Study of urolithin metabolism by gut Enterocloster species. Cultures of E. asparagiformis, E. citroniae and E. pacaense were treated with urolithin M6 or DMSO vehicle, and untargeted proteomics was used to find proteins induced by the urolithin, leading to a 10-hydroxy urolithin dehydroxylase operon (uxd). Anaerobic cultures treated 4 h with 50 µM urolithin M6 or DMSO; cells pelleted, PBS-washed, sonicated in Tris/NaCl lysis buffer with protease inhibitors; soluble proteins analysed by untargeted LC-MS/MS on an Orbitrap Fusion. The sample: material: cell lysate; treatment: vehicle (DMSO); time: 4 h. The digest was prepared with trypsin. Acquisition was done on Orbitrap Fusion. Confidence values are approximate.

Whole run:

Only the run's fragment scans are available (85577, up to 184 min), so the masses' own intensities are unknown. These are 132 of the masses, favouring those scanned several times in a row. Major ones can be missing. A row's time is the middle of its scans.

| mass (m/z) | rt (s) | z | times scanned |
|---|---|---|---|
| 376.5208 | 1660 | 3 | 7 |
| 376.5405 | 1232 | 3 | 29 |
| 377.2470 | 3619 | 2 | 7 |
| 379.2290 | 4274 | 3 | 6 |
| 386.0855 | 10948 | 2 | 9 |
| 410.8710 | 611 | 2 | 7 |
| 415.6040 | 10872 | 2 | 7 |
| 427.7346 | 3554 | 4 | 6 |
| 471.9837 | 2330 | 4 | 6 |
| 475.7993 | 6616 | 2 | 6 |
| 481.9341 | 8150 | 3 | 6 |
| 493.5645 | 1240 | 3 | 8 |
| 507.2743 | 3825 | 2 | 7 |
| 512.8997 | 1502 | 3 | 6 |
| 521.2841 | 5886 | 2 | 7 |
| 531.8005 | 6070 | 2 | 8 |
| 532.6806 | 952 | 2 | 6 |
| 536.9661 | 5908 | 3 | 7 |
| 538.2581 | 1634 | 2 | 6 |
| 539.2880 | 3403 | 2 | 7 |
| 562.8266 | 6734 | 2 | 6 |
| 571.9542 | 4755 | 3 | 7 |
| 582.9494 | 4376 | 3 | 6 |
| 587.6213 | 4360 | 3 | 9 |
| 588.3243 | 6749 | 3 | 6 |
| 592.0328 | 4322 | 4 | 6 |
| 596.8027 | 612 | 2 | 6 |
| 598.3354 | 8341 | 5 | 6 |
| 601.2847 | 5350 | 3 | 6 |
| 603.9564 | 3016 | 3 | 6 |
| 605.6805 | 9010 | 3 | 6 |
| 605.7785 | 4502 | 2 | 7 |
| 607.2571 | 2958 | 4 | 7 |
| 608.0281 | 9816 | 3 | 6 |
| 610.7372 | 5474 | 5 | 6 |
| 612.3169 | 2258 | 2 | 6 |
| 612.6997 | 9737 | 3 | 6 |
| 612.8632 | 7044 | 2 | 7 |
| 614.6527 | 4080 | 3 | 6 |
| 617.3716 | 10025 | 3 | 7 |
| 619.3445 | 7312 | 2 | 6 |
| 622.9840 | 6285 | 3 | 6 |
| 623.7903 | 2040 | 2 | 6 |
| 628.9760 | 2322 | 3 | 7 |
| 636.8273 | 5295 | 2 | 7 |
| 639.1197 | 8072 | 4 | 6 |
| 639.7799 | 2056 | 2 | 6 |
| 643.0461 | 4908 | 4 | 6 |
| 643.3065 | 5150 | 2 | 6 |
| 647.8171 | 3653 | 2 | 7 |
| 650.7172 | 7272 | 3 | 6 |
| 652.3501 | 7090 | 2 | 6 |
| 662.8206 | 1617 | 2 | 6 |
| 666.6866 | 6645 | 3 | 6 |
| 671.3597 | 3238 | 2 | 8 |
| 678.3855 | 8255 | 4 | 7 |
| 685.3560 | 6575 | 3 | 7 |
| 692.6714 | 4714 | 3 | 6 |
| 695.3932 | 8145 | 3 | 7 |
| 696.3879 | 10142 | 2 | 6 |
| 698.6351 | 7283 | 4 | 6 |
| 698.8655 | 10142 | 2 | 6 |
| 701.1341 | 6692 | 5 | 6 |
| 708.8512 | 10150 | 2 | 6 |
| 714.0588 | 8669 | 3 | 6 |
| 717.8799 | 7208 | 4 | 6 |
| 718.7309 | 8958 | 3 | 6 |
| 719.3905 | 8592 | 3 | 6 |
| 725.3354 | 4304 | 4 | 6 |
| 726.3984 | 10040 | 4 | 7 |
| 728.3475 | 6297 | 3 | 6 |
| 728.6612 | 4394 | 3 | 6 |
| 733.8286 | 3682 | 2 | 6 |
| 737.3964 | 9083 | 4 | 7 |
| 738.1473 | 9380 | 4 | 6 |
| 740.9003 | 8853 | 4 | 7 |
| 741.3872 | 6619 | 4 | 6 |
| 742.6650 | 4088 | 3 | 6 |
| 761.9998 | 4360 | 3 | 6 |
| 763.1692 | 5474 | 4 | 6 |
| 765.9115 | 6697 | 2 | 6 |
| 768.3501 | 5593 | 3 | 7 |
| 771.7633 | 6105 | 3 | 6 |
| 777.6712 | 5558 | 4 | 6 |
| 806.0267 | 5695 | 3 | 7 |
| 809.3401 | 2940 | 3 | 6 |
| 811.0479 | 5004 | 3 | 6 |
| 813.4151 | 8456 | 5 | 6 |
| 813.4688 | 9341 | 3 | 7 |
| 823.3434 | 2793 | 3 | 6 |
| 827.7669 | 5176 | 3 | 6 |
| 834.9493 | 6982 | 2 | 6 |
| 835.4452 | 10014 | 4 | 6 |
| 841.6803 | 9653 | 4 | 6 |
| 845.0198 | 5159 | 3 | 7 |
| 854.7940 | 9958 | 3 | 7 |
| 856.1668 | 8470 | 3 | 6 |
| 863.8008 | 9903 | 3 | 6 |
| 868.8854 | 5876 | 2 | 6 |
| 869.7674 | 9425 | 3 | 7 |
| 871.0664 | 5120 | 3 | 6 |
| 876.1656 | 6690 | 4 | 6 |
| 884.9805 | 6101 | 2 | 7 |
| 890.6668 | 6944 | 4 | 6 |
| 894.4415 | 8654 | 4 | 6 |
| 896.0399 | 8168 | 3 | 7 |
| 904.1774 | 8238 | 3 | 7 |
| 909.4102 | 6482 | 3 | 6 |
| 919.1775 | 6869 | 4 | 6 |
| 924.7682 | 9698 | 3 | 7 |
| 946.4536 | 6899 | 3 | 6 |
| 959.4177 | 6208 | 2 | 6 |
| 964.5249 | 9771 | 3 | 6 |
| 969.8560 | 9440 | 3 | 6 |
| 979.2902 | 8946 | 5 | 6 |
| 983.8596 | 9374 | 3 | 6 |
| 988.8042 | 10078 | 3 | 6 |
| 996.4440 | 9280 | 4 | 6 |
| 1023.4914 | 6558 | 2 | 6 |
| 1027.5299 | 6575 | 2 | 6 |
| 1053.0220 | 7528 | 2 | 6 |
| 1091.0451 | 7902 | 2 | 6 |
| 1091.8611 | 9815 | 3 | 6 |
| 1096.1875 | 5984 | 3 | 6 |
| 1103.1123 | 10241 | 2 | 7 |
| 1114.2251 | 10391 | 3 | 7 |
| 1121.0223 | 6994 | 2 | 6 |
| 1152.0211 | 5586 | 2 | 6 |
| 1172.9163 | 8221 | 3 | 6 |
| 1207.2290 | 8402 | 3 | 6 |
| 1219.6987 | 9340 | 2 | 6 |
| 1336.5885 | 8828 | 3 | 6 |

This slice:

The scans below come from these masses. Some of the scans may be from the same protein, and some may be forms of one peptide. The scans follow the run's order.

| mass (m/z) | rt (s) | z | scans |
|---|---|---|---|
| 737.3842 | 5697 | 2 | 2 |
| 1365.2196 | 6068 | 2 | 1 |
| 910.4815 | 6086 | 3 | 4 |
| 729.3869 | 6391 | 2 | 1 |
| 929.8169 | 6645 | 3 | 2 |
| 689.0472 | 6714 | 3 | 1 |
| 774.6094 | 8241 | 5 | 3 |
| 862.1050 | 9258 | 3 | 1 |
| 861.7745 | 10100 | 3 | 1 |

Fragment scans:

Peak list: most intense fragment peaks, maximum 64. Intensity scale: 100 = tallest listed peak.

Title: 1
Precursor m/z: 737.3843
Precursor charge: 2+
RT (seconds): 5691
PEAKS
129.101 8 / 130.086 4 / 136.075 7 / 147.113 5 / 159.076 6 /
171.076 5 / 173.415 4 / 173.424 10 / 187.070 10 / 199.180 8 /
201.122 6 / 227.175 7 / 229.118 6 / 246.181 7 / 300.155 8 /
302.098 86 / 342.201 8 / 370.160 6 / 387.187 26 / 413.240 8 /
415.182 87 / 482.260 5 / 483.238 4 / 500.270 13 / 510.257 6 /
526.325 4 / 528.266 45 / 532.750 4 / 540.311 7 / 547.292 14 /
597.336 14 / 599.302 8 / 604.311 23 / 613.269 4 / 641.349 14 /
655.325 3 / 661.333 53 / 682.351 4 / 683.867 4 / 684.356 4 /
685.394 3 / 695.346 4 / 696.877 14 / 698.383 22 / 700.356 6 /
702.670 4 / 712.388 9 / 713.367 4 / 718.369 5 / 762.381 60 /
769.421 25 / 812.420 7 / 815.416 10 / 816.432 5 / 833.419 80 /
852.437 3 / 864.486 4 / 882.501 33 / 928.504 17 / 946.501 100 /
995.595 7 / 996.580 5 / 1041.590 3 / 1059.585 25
Suggested sequence: DADLILATGGPGM[+15.9949]VK
Confidence: 99%
Source protein: Aldehyde-alcohol dehydrogenase (adhE, A0ABV1D561, Enterocloster hominis)
Peak annotations:
147.113 y1
246.181 y2
547.292 y5
604.311 y6
661.333 y7
762.381 y8
833.419 y9
946.501 y10
1059.585 y11
187.070 b2
302.098 b3
415.182 b4
528.266 b5
641.349 b6
712.388 b7
129.101 y1-H2O
130.086 y1-NH3
540.311 y6-CH4SO
597.336 y7-CH4SO
698.383 y8-CH4SO
769.421 y9-CH4SO
882.501 y10-CH4SO
510.257 b5-H2O
852.437 b9-H2O
159.076 a2
387.187 a4
500.270 a5
199.180 internal LI-CO
201.122 internal DL-CO
227.175 internal LI
229.118 internal DL
300.155 internal ADL
342.201 internal DLI
413.240 internal ADLI

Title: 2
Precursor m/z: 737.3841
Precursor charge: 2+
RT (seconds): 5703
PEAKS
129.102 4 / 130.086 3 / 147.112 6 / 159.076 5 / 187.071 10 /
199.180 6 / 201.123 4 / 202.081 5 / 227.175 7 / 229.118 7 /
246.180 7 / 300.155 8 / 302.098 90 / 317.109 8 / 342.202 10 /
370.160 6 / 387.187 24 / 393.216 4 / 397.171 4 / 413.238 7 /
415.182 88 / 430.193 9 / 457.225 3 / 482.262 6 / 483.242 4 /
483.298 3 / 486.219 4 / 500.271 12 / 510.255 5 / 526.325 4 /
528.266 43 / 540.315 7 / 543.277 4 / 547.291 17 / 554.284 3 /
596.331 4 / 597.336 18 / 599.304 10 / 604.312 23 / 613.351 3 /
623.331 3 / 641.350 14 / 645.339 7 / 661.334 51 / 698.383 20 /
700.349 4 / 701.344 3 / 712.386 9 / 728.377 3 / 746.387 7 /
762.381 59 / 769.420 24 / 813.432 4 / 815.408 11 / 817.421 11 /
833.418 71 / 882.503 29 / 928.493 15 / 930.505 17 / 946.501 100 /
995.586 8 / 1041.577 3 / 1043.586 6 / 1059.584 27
The same precursor as scan 1 and at about the same time. Shared peaks include that scan's y2, y5, y6, y7, y8, y9, y10 and y11.
Suggested sequence: DADLILATGGPGM[+15.9949]VK
Confidence: 99%
Source protein: Aldehyde-alcohol dehydrogenase (adhE, A0ABV1D561, Enterocloster hominis)
Peak annotations:
147.112 y1
246.180 y2
393.216 y3
547.291 y5
604.312 y6
661.334 y7
762.381 y8
833.418 y9
946.501 y10
1059.584 y11
187.071 b2
302.098 b3
415.182 b4
528.266 b5
641.350 b6
712.386 b7
813.432 b8
129.102 y1-H2O
130.086 y1-NH3
540.315 y6-CH4SO
597.336 y7-CH4SO
698.383 y8-CH4SO
769.420 y9-CH4SO
815.408 y9-H2O
882.503 y10-CH4SO
928.493 y10-H2O
995.586 y11-CH4SO
1041.577 y11-H2O
397.171 b4-H2O
510.255 b5-H2O
159.076 a2
387.187 a4
500.271 a5
613.351 a6
728.377 p-H2O++
199.180 internal LI-CO
201.123 internal DL-CO
227.175 internal LI
229.118 internal DL
300.155 internal ADL
342.202 internal DLI
413.238 internal ADLI

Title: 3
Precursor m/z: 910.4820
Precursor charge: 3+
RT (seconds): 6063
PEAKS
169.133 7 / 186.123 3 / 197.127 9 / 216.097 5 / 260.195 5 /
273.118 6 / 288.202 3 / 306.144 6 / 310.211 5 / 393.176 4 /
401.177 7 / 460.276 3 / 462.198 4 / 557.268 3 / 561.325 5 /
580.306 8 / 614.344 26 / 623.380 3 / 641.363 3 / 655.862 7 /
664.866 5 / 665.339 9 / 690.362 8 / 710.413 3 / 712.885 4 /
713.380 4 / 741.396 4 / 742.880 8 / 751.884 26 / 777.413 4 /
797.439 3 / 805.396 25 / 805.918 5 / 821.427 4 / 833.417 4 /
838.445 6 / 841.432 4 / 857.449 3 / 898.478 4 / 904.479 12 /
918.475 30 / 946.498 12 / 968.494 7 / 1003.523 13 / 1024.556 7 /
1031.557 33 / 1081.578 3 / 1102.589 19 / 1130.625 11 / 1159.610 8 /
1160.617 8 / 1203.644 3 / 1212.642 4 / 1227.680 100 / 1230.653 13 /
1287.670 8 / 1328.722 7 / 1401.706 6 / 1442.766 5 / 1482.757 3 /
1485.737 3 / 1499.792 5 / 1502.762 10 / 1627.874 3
Suggested sequence: AAYSSGKPALGVGAGNTPVIIDETAEIK
Confidence: 99%
Source protein: Aldehyde-alcohol dehydrogenase (adhE, A0ABV1D561, Enterocloster hominis)
Peak annotations:
260.195 y2
460.276 y4
561.325 y5
690.362 y6
805.396 y7
918.475 y8
1031.557 y9
1130.625 y10
1227.680 y11
614.344 y11++
1328.722 y12
664.866 y12++
1442.766 y13
1499.792 y14
1627.874 y16
1212.642 y25++
306.144 b3
393.176 b4
833.417 b9
946.498 b10
1003.523 b11
1102.589 b12
1159.610 b13
580.306 b13++
1230.653 b14
1287.670 b15
1401.706 b16
1502.762 b17
751.884 b17++
655.862 y12-H2O++
712.885 y13-H2O++
713.380 y13-NH3++
1482.757 y14-NH3
741.396 y14-H2O++
777.413 y15-NH3++
805.918 y16-NH3++
1024.556 y21-NH3++
1160.617 y24-NH3++
1203.644 y25-H2O++
462.198 b5-H2O
1485.737 b17-NH3
742.880 b17-H2O++
841.432 b19-NH3++
904.479 p-H2O+++
169.133 internal PV-CO
186.123 internal GK
197.127 internal PV
216.097 internal NT
273.118 internal GNT
310.211 internal PVI

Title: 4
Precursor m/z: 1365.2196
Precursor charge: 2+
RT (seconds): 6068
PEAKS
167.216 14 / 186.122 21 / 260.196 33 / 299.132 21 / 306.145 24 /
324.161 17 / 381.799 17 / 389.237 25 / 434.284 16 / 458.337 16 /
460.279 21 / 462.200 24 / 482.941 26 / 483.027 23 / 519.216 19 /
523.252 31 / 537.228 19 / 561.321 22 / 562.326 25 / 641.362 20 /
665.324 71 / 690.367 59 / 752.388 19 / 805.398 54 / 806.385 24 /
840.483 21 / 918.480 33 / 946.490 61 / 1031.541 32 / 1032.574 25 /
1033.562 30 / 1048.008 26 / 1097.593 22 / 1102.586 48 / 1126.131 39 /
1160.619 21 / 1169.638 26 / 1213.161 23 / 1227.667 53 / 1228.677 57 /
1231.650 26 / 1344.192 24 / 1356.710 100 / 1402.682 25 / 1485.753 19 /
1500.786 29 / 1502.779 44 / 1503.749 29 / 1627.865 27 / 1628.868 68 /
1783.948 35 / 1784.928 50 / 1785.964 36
The same neutral mass as scan 3, in a different charge state and at about the same time. Recurring here: that scan's y4, y5, y6, y7, y8, y9, y11 and y16.
Suggested sequence: AAYSSGKPALGVGAGNTPVIIDETAEIK
Confidence: 99%
Source protein: Aldehyde-alcohol dehydrogenase (adhE, A0ABV1D561, Enterocloster hominis)
Peak annotations:
260.196 y2
389.237 y3
460.279 y4
561.321 y5
690.367 y6
805.398 y7
918.480 y8
1031.541 y9
1227.667 y11
1627.865 y16
1783.948 y18
306.145 b3
537.228 b6
665.324 b7
946.490 b10
1102.586 b12
1502.779 b17
1160.619 y24-NH3++
462.200 b5-H2O
519.216 b6-H2O
1485.753 b17-NH3
1356.710 p-NH3++
186.122 internal GK
1228.677 y11 13C

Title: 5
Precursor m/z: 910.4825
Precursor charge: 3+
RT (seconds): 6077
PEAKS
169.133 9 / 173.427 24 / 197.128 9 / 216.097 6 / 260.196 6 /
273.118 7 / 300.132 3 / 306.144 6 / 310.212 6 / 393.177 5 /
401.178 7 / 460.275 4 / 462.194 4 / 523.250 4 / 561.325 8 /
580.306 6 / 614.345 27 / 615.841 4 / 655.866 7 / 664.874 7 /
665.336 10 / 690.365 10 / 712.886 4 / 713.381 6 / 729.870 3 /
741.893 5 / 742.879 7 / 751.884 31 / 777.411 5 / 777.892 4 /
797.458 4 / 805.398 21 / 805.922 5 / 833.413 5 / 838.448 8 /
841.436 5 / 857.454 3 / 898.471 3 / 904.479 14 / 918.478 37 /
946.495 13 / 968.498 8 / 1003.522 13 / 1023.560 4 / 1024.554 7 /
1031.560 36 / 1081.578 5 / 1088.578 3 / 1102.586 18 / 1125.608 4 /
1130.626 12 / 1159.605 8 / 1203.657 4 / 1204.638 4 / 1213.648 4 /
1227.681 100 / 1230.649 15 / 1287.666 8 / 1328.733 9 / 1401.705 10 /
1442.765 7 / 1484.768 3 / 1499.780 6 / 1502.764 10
The same neutral mass as scan 4, in a different charge state and at about the same time. The peaks in common include that scan's y2, y4, y5, y6, y7, y8, y9 and y11.
Suggested sequence: AAYSSGKPALGVGAGNTPVIIDETAEIK
Confidence: 99%
Source protein: Aldehyde-alcohol dehydrogenase (adhE, A0ABV1D561, Enterocloster hominis)
Peak annotations:
260.196 y2
460.275 y4
561.325 y5
690.365 y6
805.398 y7
918.478 y8
1031.560 y9
1130.626 y10
1227.681 y11
614.345 y11++
1328.733 y12
664.874 y12++
1442.765 y13
1499.780 y14
1125.608 y23++
306.144 b3
393.177 b4
665.336 b7
833.413 b9
946.495 b10
1003.522 b11
1102.586 b12
1159.605 b13
580.306 b13++
1230.649 b14
1287.666 b15
1401.705 b16
1502.764 b17
751.884 b17++
655.866 y12-H2O++
712.886 y13-H2O++
713.381 y13-NH3++
741.893 y14-NH3++
777.411 y15-NH3++
805.922 y16-NH3++
1024.554 y21-NH3++
1088.578 y22-NH3++
1203.657 y25-H2O++
462.194 b5-H2O
1484.768 b17-H2O
742.879 b17-H2O++
841.436 b19-NH3++
904.479 p-H2O+++
169.133 internal PV-CO
197.128 internal PV
216.097 internal NT
273.118 internal GNT
300.132 internal GAGN
310.212 internal PVI

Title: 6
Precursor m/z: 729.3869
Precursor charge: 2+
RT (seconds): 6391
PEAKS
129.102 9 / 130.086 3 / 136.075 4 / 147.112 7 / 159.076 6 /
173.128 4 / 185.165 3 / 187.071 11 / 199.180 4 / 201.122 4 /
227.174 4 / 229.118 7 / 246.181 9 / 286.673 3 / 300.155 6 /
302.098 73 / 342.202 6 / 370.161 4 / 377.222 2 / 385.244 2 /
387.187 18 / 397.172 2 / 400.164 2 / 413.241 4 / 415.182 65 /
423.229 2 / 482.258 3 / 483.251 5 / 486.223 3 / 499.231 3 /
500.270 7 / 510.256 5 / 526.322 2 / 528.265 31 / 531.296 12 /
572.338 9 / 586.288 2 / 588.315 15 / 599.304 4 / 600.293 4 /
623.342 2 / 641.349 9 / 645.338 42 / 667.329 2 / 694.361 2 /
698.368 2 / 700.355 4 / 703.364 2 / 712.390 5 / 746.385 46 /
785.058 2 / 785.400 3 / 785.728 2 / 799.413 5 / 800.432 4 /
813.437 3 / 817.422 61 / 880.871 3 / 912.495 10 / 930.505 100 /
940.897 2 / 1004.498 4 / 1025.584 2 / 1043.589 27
Compared with scan 2, this peptide measures about 15.99 Da lighter. Shared peaks include that scan's b3, b4, b5, b6, b7, b8, y1 and y2. Moved by the same mass: scan 2's y3 to 377.222, y5 to 531.296, y6 to 588.315, y7 to 645.338, y8 to 746.385.
Suggested sequence: DADLILATGGPGMVK
Confidence: 99%
Source protein: Aldehyde-alcohol dehydrogenase (adhE, A0ABV1D561, Enterocloster hominis)
Peak annotations:
147.112 y1
246.181 y2
377.222 y3
531.296 y5
588.315 y6
645.338 y7
746.385 y8
817.422 y9
930.505 y10
1043.589 y11
187.071 b2
302.098 b3
415.182 b4
528.265 b5
641.349 b6
712.390 b7
813.437 b8
129.102 y1-H2O
130.086 y1-NH3
799.413 y9-H2O
912.495 y10-H2O
1025.584 y11-H2O
397.172 b4-H2O
510.256 b5-H2O
623.342 b6-H2O
159.076 a2
387.187 a4
500.270 a5
199.180 internal LI-CO
201.122 internal DL-CO
227.174 internal LI
229.118 internal DL
300.155 internal ADL
342.202 internal DLI
413.241 internal ADLI

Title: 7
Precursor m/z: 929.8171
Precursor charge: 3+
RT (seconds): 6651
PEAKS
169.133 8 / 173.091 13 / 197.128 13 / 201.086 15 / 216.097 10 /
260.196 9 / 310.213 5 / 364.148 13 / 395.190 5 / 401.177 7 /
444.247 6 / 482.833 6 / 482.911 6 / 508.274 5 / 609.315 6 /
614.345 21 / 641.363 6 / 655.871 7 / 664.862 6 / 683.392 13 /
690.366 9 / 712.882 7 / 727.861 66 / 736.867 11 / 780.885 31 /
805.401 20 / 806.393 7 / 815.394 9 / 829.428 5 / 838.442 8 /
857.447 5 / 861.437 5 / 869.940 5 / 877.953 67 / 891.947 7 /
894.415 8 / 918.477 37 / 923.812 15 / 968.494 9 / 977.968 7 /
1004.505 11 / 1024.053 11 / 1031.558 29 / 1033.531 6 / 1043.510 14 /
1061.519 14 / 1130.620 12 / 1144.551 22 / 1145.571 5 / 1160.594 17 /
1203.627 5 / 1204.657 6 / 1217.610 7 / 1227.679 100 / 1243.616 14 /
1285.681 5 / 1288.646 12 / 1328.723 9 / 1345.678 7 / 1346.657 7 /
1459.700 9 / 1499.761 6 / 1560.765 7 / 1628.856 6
Suggested sequence: not identified

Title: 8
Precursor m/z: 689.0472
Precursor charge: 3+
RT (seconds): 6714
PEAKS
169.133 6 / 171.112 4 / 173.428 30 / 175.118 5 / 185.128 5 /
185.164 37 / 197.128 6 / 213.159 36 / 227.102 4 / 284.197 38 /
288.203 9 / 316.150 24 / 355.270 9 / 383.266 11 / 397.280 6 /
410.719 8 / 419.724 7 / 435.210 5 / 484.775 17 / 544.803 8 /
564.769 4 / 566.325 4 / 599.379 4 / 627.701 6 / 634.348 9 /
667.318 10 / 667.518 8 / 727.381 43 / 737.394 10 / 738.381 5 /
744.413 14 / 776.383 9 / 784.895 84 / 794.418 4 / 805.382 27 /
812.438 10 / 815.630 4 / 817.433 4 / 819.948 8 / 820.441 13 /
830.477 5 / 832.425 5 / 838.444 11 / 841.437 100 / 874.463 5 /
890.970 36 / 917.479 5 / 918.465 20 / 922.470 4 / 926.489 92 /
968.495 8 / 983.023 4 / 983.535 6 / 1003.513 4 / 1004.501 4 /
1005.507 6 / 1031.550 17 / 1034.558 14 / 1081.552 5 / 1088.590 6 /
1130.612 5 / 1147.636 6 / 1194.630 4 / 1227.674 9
Relative to scan 3, the neutral mass is about 664.30 Da lighter. The peaks in common include scan 3's y7, y8, y9, y10 and y11. Moved by the same mass: scan 3's b16 to 737.394 (b9 here), b17 to 838.444 (b10 here).
Suggested sequence: PALGVGAGNTPVIIDETAEIK
Confidence: 75%
Source protein: Aldehyde-alcohol dehydrogenase (adhE, A0ABV1D561, Enterocloster hominis), if the peptide is right
Peak annotations:
805.382 y7
918.465 y8
1031.550 y9
1130.612 y10
1227.674 y11
566.325 b7
737.394 b9
838.444 b10
1034.558 b12
1147.636 b13
820.441 b10-H2O
917.479 b11-H2O

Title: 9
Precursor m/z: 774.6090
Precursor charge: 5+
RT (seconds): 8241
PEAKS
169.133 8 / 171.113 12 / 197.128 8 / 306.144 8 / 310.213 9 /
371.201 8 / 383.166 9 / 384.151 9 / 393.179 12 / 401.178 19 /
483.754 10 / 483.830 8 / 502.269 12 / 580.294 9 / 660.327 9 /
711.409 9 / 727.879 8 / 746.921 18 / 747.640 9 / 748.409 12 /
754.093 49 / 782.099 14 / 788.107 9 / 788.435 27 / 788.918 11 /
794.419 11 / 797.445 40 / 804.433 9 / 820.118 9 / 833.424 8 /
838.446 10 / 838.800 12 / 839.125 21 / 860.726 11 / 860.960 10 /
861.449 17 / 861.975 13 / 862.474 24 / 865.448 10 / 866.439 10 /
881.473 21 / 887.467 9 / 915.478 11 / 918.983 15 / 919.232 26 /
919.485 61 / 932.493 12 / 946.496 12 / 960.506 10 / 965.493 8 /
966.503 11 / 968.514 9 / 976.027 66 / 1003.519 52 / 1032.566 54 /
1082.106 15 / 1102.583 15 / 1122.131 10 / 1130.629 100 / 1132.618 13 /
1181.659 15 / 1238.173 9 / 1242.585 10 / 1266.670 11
Suggested sequence: unknown

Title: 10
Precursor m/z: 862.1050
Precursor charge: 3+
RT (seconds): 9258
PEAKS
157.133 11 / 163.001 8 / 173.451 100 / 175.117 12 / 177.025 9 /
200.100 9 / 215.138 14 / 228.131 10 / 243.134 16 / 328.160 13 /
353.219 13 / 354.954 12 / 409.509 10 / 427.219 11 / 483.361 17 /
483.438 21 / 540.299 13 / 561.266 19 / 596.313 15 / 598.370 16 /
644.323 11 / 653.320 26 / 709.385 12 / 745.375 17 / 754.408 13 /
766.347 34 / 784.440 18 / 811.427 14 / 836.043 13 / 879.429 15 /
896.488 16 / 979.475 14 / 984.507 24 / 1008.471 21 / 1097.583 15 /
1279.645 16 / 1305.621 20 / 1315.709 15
Suggested sequence: AGAPEGIIGWIDVPSLELTN[+0.9840]EVM[+15.9949]R
Confidence: 85%
Source protein: Aldehyde-alcohol dehydrogenase (adhE, A0ABV1D561, Enterocloster hominis)
Peak annotations:
175.117 y1
766.347 y6
879.429 y7
1008.471 y8
1305.621 y11
653.320 y11++
200.100 b3
596.313 b7
709.385 b8
1279.645 b13
644.323 y11-H2O++
427.219 internal PSLE
540.299 internal PSLEL

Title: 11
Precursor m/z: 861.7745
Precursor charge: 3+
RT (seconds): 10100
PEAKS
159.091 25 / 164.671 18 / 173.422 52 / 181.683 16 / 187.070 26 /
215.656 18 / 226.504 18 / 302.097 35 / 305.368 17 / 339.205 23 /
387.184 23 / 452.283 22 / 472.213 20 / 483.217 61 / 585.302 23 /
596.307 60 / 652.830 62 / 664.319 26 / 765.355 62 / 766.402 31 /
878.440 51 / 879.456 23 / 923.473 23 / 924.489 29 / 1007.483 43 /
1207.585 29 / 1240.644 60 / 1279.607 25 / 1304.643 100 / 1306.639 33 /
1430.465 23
Relative to scan 10, this peptide measures about 0.99 Da lighter. Recurring here: that scan's b7. Shifted by that mass, divided by the ion's charge: that scan's y6 to 765.355, y7 to 878.440, y8 to 1007.483, y11 to 1304.643, y11++ to 652.830.
Suggested sequence: AGAPEGIIGWIDVPSLELTNEVM[+15.9949]R
Confidence: 90%
Source protein: Aldehyde-alcohol dehydrogenase (adhE, A0ABV1D561, Enterocloster hominis)
Peak annotations:
664.319 y5
765.355 y6
878.440 y7
1007.483 y8
1207.585 y10
1304.643 y11
652.830 y11++
483.217 b6
596.307 b7
766.402 b9
1240.644 y11-CH4SO
187.070 internal EG
159.091 Imm-W

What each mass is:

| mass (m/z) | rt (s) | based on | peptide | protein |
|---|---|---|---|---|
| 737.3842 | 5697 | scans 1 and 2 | DADLILATGGPGM[+15.9949]VK | adhE |
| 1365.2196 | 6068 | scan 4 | AAYSSGKPALGVGAGNTPVIIDETAEIK | adhE |
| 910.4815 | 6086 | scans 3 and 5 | AAYSSGKPALGVGAGNTPVIIDETAEIK | adhE |
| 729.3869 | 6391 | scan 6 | DADLILATGGPGMVK | adhE |
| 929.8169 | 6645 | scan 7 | no label | - |
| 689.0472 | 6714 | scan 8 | PALGVGAGNTPVIIDETAEIK (uncertain) | adhE, if the peptide is right |
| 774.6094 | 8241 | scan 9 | no label | - |
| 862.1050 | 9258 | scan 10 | AGAPEGIIGWIDVPSLELTN[+0.9840]EVM[+15.9949]R | adhE |
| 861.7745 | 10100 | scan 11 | AGAPEGIIGWIDVPSLELTNEVM[+15.9949]R | adhE |

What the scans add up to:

- Scans 1, 2, 3, 4, 5, 6, 10 and 11: 3 peptides of Aldehyde-alcohol dehydrogenase (adhE, A0ABV1D561, Enterocloster hominis). These scans cover residues 170-236 of its 870 residues. Scan 8 may belong here too.